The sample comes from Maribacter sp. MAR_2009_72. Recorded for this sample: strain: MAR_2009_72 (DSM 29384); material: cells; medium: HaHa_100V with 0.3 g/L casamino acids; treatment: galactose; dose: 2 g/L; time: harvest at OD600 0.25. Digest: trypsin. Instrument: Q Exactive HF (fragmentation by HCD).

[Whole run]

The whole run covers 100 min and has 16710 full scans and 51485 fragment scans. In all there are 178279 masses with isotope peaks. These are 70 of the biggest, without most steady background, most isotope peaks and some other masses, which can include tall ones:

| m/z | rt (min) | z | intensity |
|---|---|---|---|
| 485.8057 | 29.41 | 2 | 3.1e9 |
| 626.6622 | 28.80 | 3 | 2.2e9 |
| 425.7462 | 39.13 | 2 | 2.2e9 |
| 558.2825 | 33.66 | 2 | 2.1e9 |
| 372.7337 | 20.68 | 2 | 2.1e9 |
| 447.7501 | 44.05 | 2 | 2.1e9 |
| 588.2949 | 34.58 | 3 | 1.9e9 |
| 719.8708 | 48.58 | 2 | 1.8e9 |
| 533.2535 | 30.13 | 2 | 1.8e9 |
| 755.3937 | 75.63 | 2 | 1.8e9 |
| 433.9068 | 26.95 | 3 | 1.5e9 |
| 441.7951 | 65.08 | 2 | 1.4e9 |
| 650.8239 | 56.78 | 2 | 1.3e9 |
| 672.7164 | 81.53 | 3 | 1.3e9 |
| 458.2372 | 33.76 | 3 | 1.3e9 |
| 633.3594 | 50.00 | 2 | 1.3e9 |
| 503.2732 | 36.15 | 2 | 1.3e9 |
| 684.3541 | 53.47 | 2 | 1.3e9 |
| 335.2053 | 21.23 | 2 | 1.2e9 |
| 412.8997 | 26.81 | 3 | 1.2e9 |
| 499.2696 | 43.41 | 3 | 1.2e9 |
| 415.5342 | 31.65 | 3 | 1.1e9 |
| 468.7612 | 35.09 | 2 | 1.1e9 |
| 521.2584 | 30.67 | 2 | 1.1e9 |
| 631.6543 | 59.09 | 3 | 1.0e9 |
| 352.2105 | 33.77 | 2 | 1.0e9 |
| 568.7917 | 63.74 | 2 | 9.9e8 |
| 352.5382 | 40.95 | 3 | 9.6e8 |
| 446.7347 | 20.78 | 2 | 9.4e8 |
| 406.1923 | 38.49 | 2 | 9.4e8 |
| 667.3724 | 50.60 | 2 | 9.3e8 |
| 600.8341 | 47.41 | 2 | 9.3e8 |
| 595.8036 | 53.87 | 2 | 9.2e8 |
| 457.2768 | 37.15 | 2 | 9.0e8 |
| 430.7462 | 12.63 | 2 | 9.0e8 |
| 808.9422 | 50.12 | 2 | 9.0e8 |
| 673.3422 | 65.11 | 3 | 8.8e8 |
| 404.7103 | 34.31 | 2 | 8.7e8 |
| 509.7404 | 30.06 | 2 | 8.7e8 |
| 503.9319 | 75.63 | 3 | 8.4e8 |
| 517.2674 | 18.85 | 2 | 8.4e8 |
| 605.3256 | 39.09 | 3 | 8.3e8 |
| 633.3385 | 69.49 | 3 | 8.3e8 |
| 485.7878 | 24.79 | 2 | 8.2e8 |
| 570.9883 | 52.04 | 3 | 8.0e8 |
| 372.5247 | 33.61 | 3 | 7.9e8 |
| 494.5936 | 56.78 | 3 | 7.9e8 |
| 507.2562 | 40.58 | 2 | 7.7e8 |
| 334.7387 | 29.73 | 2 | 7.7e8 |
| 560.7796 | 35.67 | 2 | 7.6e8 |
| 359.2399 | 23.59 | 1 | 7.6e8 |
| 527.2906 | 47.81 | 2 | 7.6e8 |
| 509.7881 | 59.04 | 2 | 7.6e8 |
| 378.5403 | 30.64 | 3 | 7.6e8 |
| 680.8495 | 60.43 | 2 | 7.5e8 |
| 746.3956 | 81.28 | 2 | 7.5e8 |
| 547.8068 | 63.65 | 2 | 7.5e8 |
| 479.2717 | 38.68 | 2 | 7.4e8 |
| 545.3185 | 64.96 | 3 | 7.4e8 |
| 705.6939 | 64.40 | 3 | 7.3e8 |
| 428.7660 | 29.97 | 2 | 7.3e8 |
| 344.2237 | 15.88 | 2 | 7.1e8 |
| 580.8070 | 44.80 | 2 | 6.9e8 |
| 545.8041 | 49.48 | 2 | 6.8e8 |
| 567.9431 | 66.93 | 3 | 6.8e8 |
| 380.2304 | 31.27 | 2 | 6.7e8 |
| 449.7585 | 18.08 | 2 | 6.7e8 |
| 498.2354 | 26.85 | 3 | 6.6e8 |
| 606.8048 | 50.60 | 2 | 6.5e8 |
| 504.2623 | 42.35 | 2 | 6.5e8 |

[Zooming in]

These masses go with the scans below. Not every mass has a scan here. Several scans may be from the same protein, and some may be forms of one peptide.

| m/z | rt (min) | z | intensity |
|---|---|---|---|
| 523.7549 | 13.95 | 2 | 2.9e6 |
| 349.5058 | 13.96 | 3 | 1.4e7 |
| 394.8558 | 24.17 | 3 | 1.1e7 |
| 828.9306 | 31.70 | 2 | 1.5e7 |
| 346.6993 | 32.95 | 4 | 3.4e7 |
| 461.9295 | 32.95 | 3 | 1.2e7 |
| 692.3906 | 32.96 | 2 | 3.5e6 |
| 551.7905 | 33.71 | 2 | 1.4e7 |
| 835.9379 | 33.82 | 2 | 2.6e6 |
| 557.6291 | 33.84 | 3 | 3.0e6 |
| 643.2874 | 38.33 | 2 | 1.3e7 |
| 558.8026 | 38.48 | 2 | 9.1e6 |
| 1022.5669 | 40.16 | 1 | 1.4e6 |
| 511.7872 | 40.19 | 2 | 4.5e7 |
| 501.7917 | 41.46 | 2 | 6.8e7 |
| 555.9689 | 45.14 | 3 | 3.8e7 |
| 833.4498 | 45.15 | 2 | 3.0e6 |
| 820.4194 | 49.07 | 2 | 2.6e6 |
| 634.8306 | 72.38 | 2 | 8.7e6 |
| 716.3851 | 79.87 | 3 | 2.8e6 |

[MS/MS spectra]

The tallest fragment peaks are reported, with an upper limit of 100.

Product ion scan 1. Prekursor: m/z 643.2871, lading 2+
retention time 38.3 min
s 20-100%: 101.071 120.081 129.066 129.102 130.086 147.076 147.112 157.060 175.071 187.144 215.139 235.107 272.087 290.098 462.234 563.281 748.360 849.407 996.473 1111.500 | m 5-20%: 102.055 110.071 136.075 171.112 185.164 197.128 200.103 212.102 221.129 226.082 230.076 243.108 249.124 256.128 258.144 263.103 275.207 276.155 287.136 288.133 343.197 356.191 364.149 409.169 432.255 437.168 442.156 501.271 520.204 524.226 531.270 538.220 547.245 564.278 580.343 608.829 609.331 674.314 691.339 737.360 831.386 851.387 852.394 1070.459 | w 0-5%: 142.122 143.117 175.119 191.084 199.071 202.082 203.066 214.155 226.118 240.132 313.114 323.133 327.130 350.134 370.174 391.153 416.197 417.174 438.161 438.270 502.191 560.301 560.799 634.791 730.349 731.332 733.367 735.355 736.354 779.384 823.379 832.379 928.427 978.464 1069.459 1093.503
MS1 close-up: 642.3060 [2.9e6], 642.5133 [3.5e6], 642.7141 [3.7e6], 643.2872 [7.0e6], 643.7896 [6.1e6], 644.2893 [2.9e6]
Peak labels:
y1	147.112
y2	276.155
y3	462.234
y4	563.281
y5	691.339
y6	748.360
y7	849.407
y8	996.473
y9	1111.500
b2	175.071
b3	290.098
b4	437.168
y1-H2O	129.102
y1-NH3	130.086
y2-H2O	258.144
y5-NH3	674.314
y6-H2O	730.349
y6-NH3	731.332
y7-NH3	832.379
y8-H2O	978.464
y9-H2O++	547.245
b2-H2O	157.060
b3-H2O	272.087
b5-H2O	520.204
a2	147.076
a4	409.169
int SD	203.066
int FT-CO	221.129
int DF-CO	235.107
int FT	249.124
int DF	263.103
int TGQ	287.136
int TW	288.133
int SDF	350.134
int DFT	364.149
int TWE	417.174
imm Q	101.071
imm E	102.055
imm F	120.081
Candidates:
1. SSDFTGQTWEK: 99%

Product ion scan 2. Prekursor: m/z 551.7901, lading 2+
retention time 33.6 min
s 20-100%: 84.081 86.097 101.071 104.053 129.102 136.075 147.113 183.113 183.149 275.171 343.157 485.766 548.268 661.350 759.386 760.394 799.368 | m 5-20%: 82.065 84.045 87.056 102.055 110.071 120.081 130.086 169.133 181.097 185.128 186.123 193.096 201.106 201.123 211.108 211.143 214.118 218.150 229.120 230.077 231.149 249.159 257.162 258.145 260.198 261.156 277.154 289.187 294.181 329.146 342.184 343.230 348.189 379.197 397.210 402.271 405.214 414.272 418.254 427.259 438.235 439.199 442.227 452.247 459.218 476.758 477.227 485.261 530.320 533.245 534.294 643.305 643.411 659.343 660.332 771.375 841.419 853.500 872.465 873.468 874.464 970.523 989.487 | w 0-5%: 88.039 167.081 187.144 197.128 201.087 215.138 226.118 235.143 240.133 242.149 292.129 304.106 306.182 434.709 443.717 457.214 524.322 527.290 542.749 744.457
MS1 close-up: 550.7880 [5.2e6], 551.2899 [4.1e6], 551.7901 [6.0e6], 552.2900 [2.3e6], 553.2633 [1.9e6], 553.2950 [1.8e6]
Peak labels:
y1	147.113
y2	261.156
y3	348.189
y4	477.227
y5	548.268
y6	661.350
y8	874.464
y9	989.487
b2	229.120
b3	343.157
b4	442.227
y1-H2O	129.102
y1-NH3	130.086
y4-H2O	459.218
b2-H2O	211.108
a2	201.123
int DNV	329.146
imm E-H2O	84.045
imm K-NH3	84.081
imm L/I	86.097
imm N	87.056
imm D	88.039
imm E	102.055
Candidates:
1. LDNVLAESNK: 99%
Source protein: Serine--tRNA ligase (SAMN05192545_3037, A0ABY0UUT8, Maribacter dokdonensis)

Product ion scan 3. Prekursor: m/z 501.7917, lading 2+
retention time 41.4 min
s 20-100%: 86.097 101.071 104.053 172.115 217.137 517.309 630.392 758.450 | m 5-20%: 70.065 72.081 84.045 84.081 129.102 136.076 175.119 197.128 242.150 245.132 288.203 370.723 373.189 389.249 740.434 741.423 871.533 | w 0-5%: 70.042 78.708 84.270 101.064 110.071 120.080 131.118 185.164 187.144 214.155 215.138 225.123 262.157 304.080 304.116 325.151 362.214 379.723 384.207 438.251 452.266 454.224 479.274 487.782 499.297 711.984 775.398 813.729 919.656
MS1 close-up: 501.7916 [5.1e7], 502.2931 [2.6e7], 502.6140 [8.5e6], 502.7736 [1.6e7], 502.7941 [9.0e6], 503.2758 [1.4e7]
Peak labels:
y1	175.119
y2	288.203
y3	389.249
y4	517.309
y5	630.392
y6	758.450
y7	871.533
b2	245.132
b3	373.189
y4-H2O	499.297
y6-H2O	740.434
y6-NH3	741.423
y6-H2O++	370.723
a2	217.137
int TI-CO	187.144
int TI-H2O	197.128
int LQ-CO	214.155
int TI	215.138
int LQ	242.150
imm Q-NH3	84.045
imm L/I	86.097
imm Q	101.071
imm M	104.053
Candidates:
1. MLQIQTIR: 50%
2. MLQLQTIR: 50%
Mass alone cannot separate the I and L versions.
Source protein: Serine--tRNA ligase (SAMN05192545_3037, A0ABY0UUT8, Maribacter dokdonensis)

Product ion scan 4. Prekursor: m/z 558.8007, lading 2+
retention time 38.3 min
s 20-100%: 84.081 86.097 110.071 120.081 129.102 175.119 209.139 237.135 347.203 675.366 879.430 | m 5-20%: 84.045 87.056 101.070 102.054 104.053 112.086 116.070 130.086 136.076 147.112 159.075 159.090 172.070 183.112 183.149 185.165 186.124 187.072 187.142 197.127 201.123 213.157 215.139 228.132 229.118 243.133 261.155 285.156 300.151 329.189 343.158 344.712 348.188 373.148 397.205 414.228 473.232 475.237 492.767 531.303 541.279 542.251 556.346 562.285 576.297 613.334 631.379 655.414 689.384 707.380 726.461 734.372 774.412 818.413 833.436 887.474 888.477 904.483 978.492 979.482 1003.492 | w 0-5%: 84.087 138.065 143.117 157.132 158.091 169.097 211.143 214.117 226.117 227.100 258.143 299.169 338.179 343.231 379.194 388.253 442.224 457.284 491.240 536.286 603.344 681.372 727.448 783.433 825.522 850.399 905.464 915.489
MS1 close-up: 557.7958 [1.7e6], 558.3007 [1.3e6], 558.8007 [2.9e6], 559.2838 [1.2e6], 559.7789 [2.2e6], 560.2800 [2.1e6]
Relative to scan 2, this peptide measures about 14.02 Da heavier. Recurring here: scan 2's b2, b3, b4, y1, y2 and y3. Moved by the same mass: scan 2's y4 to 491.240, y5 to 562.285, y6 to 675.366, y8 to 888.477, y9 to 1003.492.
Peak labels:
y1	147.112
y2	261.155
y3	348.188
y4	491.240
y5	562.285
y6	675.366
y8	888.477
y9	1003.492
b2	229.118
b3	343.158
b4	442.224
y1-H2O	129.102
y1-NH3	130.086
y4-H2O	473.232
a2	201.123
imm K-NH3	84.081
imm L/I	86.097
imm N	87.056
Candidates:
1. LDNVLAE[Methyl]SNK: 90%
Source protein: Serine--tRNA ligase (SAMN05192545_3037, A0ABY0UUT8, Maribacter dokdonensis)

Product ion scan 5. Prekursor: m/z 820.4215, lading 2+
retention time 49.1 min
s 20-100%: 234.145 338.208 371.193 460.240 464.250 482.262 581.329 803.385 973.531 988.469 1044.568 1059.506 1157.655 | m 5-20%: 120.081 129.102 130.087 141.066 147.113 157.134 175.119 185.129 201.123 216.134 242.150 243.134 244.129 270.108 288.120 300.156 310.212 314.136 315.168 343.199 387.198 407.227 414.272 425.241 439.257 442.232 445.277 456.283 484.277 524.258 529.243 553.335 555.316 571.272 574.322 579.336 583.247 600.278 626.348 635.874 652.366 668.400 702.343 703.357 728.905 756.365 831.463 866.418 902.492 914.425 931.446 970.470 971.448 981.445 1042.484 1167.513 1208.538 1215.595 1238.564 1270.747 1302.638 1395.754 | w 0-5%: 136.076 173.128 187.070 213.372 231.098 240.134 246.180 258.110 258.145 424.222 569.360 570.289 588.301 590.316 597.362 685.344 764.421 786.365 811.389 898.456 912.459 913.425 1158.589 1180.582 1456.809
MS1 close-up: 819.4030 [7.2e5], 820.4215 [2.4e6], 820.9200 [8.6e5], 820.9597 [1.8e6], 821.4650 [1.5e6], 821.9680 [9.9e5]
Peak labels:
y1	147.113
y2	234.145
y4	460.240
y5	588.301
y6	702.343
y7	803.385
y8	931.446
y9	988.469
y10	1059.506
y11	1158.589
y12	1215.595
y13	1302.638
b3	338.208
b4	425.241
b5	482.262
b6	581.329
b7	652.366
b12	1180.582
y1-H2O	129.102
y1-NH3	130.087
y2-H2O	216.134
y4-H2O	442.232
y5-H2O	570.289
y5-NH3	571.272
y7-NH3	786.365
y8-H2O	913.425
y8-NH3	914.425
y9-H2O	970.470
y9-NH3	971.448
y10-NH3	1042.484
b4-H2O	407.227
b5-H2O	464.250
a3	310.212
a6	553.335
int IS-CO	173.128
int IS	201.123
int ISG-H2O	240.134
int SGV	244.129
int ISG	258.145
int PES	314.136
int SGVA	315.168
Candidates:
1. [Gln->pyro-Glu]-QLISGVAGQTNQPESK: 99%
Further peaks fit a co-eluting peptide: LAGEILAAAKEEGAAVK, 2+, precursor 820.97. Ions: b2 185.129, b3 242.150, y2 246.180, b4 371.193, y5 445.277, b5 484.277, y6 574.322, b6 597.362, b7 668.400, y8 831.463, y9 902.492, y10 973.531, y11 1044.568, y12 1157.655, b15 1395.754, y15 1456.809

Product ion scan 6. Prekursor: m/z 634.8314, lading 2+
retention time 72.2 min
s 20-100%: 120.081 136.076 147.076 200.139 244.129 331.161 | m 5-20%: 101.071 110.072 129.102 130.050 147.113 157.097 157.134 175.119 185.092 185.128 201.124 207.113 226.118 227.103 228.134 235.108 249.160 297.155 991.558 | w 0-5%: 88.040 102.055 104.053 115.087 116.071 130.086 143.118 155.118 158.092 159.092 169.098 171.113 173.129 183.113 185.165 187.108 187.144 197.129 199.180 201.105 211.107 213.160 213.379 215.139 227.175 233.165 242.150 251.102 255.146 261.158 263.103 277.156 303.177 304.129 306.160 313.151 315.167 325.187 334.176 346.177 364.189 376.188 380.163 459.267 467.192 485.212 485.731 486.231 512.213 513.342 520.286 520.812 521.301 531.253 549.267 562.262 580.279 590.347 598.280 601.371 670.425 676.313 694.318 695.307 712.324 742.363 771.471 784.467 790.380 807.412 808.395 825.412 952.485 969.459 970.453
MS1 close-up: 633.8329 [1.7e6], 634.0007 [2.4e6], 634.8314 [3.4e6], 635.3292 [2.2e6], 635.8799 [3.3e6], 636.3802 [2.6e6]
Peak labels:
y1	147.076
y2	244.129
y3	331.161
b2	228.134
b3	315.167
b5	549.267
b6	712.324
b7	825.412
y1-NH3	130.050
y2-H2O	226.118
y2-NH3	227.103
y3-H2O	313.151
b2-NH3	211.107
b3-H2O	297.155
b5-H2O	531.253
b6-H2O	694.318
b6-NH3	695.307
b7-NH3	808.395
a2	200.139
int SP-CO	157.097
int LS-CO	173.129
int LS-H2O	183.113
int SP	185.092
int II-CO	199.180
int LS	201.124
int SF-CO	207.113
int II	227.175
int SF	235.108
int YI-CO	249.160
int SY	251.102
int YI	277.156
int SYI-H2O	346.177
int SYI	364.189
imm Q	101.071
imm F	120.081
imm Y	136.076
Candidates:
1. NLSFSYIISPQ: 99%

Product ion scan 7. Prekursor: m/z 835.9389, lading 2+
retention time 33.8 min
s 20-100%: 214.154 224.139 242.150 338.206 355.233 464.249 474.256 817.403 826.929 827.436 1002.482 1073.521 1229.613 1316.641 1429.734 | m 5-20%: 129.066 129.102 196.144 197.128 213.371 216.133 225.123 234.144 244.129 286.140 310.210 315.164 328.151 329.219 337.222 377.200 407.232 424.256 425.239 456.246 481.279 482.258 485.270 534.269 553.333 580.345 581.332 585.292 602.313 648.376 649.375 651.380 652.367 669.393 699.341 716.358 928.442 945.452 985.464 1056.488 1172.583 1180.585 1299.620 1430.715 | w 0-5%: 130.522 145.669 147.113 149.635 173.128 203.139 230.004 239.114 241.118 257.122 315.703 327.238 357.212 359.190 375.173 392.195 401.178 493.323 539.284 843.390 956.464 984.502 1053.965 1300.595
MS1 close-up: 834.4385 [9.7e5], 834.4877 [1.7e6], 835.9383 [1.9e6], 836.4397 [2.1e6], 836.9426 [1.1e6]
Peak labels:
y1	147.113
y2	234.144
y3	377.200
y4	474.256
y5	602.313
y6	716.358
y7	817.403
y8	945.452
y9	1002.482
y10	1073.521
y11	1172.583
y12	1229.613
y13	1316.641
y14	1429.734
b2	242.150
b3	355.233
b7	669.393
y1-H2O	129.102
y2-H2O	216.133
y3-H2O	359.190
y4-H2O	456.246
y5-NH3	585.292
y8-NH3	928.442
y9-NH3	985.464
y10-NH3	1056.488
y13-NH3	1299.620
b2-H2O	224.139
b2-NH3	225.123
b3-H2O	337.222
b3-NH3	338.206
b4-H2O	424.256
b4-NH3	425.239
b5-H2O	481.279
b5-NH3	482.258
b6-H2O	580.345
b6-NH3	581.332
b7-H2O	651.380
b7-NH3	652.367
b12-NH3	1180.585
a2	214.154
a3	327.238
prec-H2O++	826.929
int AG	129.066
int PE[Methyl]	241.118
int SGV	244.129
int AGQ	257.122
int SGVA	315.164
int PE[Methyl]S	328.151
int ISGV	357.212
int GQTN	401.178
prec-H2O++ 13C	827.436
Candidates:
1. QLISGVAGQTNQPE[Methyl]SK: 90%

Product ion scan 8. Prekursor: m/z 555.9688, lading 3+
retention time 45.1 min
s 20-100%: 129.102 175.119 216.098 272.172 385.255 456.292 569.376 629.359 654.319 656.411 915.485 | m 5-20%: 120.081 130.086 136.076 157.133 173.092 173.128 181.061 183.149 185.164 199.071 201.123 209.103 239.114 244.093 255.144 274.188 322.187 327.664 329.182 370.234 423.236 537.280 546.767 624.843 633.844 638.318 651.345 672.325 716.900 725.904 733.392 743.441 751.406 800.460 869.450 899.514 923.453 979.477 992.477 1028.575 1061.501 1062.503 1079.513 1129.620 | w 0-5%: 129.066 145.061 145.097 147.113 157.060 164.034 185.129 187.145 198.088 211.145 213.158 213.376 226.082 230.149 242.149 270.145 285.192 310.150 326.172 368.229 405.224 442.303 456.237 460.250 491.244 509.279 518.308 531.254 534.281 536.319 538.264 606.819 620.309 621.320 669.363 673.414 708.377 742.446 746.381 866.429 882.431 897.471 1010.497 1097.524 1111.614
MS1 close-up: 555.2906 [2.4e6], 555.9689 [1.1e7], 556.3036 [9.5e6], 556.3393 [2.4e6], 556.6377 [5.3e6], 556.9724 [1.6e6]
Peak labels:
y1	175.119
y2	272.172
y3	385.255
y4	456.292
y5	569.376
y5++	285.192
y6	656.411
y7	743.441
y8	800.460
y9	915.485
y10	1028.575
y11	1129.620
y12++	633.844
y13++	669.363
y14++	725.904
b2	216.098
b3	329.182
b5	537.280
b6	638.318
b7	751.406
b8	866.429
b9	923.453
b10	1010.497
b11	1097.524
y2-NH3	255.144
y3-NH3	368.229
y9-H2O	897.471
y11-H2O	1111.614
y12-H2O++	624.843
y14-H2O++	716.900
b2-H2O	198.088
b2-NH3	199.071
b6-H2O	620.309
b7-H2O	733.392
b10-H2O	992.477
b11-H2O	1079.513
a5	509.279
int GS	145.061
int LA-CO	157.133
int SL-CO	173.128
int LP-CO	183.149
int LA	185.129
int SL	201.123
int AH	209.103
int LP	211.145
int HT	239.114
int QL	242.149
int AHT	310.150
int LAH	322.187
int LAHT	423.236
Candidates:
1. SQLAHTLN[Deamidated]GSSLALPR: 99%
Source protein: a variant or close relative of Serine--tRNA ligase (SAMN05192545_3037, A0ABY0UUT8, Maribacter dokdonensis)

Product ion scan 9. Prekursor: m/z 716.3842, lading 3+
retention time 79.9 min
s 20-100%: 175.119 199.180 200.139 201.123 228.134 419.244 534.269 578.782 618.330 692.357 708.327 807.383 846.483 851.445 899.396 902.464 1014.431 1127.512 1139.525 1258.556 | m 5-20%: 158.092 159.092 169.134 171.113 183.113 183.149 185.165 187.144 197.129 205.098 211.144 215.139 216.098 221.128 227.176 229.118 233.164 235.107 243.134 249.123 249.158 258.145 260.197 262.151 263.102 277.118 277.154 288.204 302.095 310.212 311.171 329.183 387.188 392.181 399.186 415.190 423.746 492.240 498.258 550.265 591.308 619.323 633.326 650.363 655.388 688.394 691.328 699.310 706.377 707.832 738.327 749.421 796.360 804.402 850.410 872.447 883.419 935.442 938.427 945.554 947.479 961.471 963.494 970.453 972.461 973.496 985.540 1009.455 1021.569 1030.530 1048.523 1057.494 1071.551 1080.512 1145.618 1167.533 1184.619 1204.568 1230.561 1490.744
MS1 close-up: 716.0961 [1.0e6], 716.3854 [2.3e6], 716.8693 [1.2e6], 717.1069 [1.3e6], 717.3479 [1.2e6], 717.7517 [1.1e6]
Peak labels:
y1	175.119
y5	650.363
y6	749.421
y7	846.483
y7++	423.746
y8	945.554
y10	1145.618
b3	302.095
b4	415.190
b6	691.328
b7	804.402
y1-NH3	158.092
y5-NH3	633.326
a4	387.188
Candidates:
1. ADDLYLIPTAEVPVTNIFR: 99%
Source protein: Serine--tRNA ligase (SAMN05192545_3037, A0ABY0UUT8, Maribacter dokdonensis)

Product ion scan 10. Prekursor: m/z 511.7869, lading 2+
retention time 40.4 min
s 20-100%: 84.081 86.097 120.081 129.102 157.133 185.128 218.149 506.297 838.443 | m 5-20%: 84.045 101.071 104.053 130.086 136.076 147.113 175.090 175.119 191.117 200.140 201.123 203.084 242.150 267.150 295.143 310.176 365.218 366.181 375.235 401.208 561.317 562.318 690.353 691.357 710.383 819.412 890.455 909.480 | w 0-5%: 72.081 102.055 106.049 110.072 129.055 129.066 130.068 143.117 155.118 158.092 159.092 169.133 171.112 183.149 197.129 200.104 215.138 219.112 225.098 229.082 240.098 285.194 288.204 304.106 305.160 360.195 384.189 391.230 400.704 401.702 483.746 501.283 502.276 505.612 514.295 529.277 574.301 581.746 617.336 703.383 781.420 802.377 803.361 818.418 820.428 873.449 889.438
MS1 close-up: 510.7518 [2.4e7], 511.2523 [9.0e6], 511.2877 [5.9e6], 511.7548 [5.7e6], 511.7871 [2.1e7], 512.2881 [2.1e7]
Peak labels:
y1	147.113
y2	310.176
y4	506.297
y6	710.383
y7	781.420
y8	838.443
y9	909.480
b2	185.128
b3	242.150
y1-H2O	129.102
y1-NH3	130.086
y3-H2O	391.230
a2	157.133
int AG-CO	101.071
int AG	129.066
int PV-CO	169.133
int PV	197.129
int AGA	200.104
imm V	72.081
imm K-NH3	84.081
imm L/I	86.097
imm F	120.081
imm Y	136.076
Candidates:
1. IAGAGFPVYK: 99%
Source protein: Serine--tRNA ligase (SAMN05192545_3037, A0ABY0UUT8, Maribacter dokdonensis)
Further peaks fit a co-eluting peptide: MAQEWSLR, 2+, precursor 510.75. Ions: y1 175.119, b2 203.084, y2 288.204, y3 375.235, y4 561.317, y5 690.353, y6 818.418

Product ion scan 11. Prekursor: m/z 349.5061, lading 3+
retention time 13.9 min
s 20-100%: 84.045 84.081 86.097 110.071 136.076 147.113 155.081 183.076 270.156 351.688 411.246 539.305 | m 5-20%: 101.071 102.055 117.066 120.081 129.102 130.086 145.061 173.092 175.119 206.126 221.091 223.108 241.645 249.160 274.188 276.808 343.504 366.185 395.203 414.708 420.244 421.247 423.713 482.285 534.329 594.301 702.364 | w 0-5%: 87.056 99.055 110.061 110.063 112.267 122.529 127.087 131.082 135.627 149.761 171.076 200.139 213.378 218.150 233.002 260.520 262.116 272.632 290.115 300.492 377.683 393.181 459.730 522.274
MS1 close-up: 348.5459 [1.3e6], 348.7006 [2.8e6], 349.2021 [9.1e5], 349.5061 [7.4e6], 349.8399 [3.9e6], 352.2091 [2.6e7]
Peak labels:
y1	175.119
y2	274.188
y3	411.246
y3++	206.126
y4	482.285
y4++	241.645
y5	539.305
y5++	270.156
y6	702.364
y6++	351.688
y7++	395.203
y8++	423.713
y5-NH3	522.274
y8-H2O++	414.708
b2-H2O	183.076
a1	102.055
a2	173.092
prec-H2O+++	343.504
int GS-CO	117.066
int GS	145.061
int YG	221.091
imm E-H2O	84.045
imm H	110.071
imm Y	136.076
Candidates:
1. EAGSYGAHVR: 99%
Source protein: Serine--tRNA ligase (SAMN05192545_3037, A0ABY0UUT8, Maribacter dokdonensis)

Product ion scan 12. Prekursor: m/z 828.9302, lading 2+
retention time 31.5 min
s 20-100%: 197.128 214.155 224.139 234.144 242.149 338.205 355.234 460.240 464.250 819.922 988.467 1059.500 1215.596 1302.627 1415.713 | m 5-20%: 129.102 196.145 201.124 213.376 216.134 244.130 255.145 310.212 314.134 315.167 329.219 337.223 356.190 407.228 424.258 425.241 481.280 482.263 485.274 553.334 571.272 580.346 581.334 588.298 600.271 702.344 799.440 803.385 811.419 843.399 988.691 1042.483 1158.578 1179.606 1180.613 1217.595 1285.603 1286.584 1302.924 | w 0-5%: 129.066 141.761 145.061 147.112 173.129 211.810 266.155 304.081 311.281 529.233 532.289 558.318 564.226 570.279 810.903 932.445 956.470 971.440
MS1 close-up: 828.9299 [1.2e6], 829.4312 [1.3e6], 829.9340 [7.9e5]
Relative to scan 7, this peptide measures about 14.02 Da lighter. Shared peaks include scan 7's b2, b3, y1 and y2. Shifted by that mass: scan 7's y4 to 460.240, y5 to 588.298, y6 to 702.344, y7 to 803.385, y9 to 988.467.
Peak labels:
y1	147.112
y2	234.144
y4	460.240
y5	588.298
y6	702.344
y7	803.385
y9	988.467
y10	1059.500
y11	1158.578
y12	1215.596
y13	1302.627
y14	1415.713
b2	242.149
b3	355.234
y1-H2O	129.102
y2-H2O	216.134
y5-NH3	571.272
y9-NH3	971.440
y10-NH3	1042.483
y13-NH3	1285.603
b2-H2O	224.139
b3-H2O	337.223
b3-NH3	338.205
b4-H2O	424.258
b4-NH3	425.241
b5-H2O	481.280
b5-NH3	482.263
b6-H2O	580.346
b6-NH3	581.334
b12-H2O	1179.606
a2	214.155
prec-H2O++	819.922
int AG	129.066
int SG	145.061
int IS-CO	173.129
int IS	201.124
int SGV	244.130
int PES	314.134
int SGVA	315.167
int VAGQ	356.190
b12-H2O 13C	1180.613
Candidates:
1. QLISGVAGQTNQPESK: 99%

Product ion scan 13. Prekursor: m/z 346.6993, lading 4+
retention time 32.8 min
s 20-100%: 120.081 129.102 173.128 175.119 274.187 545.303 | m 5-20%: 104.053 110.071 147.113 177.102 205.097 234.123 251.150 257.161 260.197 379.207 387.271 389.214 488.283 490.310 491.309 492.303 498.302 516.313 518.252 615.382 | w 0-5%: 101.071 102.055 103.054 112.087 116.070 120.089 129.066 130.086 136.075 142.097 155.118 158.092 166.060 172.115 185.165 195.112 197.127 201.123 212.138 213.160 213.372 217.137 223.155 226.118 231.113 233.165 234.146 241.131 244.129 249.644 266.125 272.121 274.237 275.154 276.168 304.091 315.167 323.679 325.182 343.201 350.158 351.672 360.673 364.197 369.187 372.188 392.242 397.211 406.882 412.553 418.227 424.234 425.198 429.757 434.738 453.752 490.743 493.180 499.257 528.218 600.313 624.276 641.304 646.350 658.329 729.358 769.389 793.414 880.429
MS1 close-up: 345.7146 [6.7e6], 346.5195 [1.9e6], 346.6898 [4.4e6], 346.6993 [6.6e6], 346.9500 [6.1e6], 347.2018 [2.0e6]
Peak labels:
y1	175.119
y2	274.187
y3	387.271
y4	516.313
y5	615.382
y7++	429.757
y10+++	424.234
b2	251.150
b3	379.207
b5	641.304
b7++	434.738
b8++	499.257
y1-NH3	158.092
y2-NH3	257.161
y4-H2O	498.302
b5-NH3	624.276
b8-NH3++	490.743
a2	223.155
int IV-CO	185.165
int IV	213.160
int DK	244.129
int HQ	266.125
int HQFD	528.218
imm Q	101.071
imm E	102.055
imm H	110.071
imm R-NH3	112.087
imm F	120.081
Candidates:
1. LHQFDKVEIVR: 99%
Source protein: Serine--tRNA ligase (SAMN05192545_3037, A0ABY0UUT8, Maribacter dokdonensis)

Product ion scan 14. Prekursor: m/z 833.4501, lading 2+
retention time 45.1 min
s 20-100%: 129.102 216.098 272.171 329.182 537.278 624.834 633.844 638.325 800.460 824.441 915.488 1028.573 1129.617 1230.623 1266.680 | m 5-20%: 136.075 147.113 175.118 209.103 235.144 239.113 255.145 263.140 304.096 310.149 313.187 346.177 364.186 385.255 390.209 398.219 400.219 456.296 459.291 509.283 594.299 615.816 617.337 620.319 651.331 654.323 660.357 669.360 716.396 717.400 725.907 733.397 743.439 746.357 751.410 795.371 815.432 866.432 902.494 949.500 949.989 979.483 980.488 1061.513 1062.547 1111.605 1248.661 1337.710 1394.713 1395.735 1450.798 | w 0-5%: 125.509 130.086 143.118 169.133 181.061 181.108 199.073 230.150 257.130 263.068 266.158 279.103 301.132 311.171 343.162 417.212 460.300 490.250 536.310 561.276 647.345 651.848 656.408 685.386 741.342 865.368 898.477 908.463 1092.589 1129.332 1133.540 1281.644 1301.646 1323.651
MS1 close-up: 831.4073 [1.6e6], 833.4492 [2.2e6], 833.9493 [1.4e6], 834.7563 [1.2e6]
Same neutral mass as scan 8, at another charge and at about the same time. Shared peaks include scan 8's y7, y8, y9, y10, y11, y12++, y13++ and y14++.
Peak labels:
y1	175.118
y2	272.171
y3	385.255
y4	456.296
y6	656.408
y7	743.439
y8	800.460
y9	915.488
y10	1028.573
y11	1129.617
y12	1266.680
y12++	633.844
y13	1337.710
y13++	669.360
y14	1450.798
y14++	725.907
b2	216.098
b3	329.182
b4	400.219
b5	537.278
b6	638.325
b7	751.410
b8	866.432
b13	1281.644
b14	1394.713
y2-NH3	255.145
y11-H2O	1111.605
y12-H2O	1248.661
y12-H2O++	624.834
y13-H2O++	660.357
b2-NH3	199.073
b3-H2O	311.171
b6-H2O	620.319
b7-H2O	733.397
a5	509.283
prec-H2O++	824.441
int AH-CO	181.108
int AH	209.103
int HT	239.113
int AHT	310.149
int QLA	313.187
Candidates:
1. SQLAHTLN[Deamidated]GSSLALPR: 99%
Source protein: a variant or close relative of Serine--tRNA ligase (SAMN05192545_3037, A0ABY0UUT8, Maribacter dokdonensis)

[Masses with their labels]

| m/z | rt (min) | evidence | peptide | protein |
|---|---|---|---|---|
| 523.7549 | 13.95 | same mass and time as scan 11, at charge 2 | EAGSYGAHVR | Serine--tRNA ligase (A0ABY0UUT8) |
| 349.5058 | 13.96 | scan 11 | EAGSYGAHVR | Serine--tRNA ligase (A0ABY0UUT8) |
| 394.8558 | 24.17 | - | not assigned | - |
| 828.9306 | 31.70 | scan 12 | QLISGVAGQTNQPESK | - |
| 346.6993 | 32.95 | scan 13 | LHQFDKVEIVR | Serine--tRNA ligase (A0ABY0UUT8) |
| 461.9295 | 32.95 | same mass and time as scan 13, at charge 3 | LHQFDKVEIVR | Serine--tRNA ligase (A0ABY0UUT8) |
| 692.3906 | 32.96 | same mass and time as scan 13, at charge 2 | LHQFDKVEIVR | Serine--tRNA ligase (A0ABY0UUT8) |
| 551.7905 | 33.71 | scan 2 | LDNVLAESNK | Serine--tRNA ligase (A0ABY0UUT8) |
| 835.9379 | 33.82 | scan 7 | QLISGVAGQTNQPE[Methyl]SK | - |
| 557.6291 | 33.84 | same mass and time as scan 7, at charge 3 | QLISGVAGQTNQPE[Methyl]SK | - |
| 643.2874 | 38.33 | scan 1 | SSDFTGQTWEK | - |
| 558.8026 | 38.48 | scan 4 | LDNVLAE[Methyl]SNK | Serine--tRNA ligase (A0ABY0UUT8) |
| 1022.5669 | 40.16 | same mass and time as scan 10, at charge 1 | IAGAGFPVYK | Serine--tRNA ligase (A0ABY0UUT8) |
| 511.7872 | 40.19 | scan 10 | IAGAGFPVYK | Serine--tRNA ligase (A0ABY0UUT8) |
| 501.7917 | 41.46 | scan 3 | MLQIQTIR (I or L uncertain) | Serine--tRNA ligase (A0ABY0UUT8) |
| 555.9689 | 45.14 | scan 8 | SQLAHTLN[Deamidated]GSSLALPR | a variant or close relative of Serine--tRNA ligase (A0ABY0UUT8) |
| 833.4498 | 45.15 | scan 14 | SQLAHTLN[Deamidated]GSSLALPR | a variant or close relative of Serine--tRNA ligase (A0ABY0UUT8) |
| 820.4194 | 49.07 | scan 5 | [Gln->pyro-Glu]-QLISGVAGQTNQPESK | - |
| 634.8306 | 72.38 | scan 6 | NLSFSYIISPQ | - |
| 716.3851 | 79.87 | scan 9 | ADDLYLIPTAEVPVTNIFR | Serine--tRNA ligase (A0ABY0UUT8) |

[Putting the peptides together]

- Scans 2, 3, 4, 8, 9, 10, 11, 13 and 14: 7 peptides of Serine--tRNA ligase (SAMN05192545_3037, A0ABY0UUT8, Maribacter dokdonensis) or of its close relatives.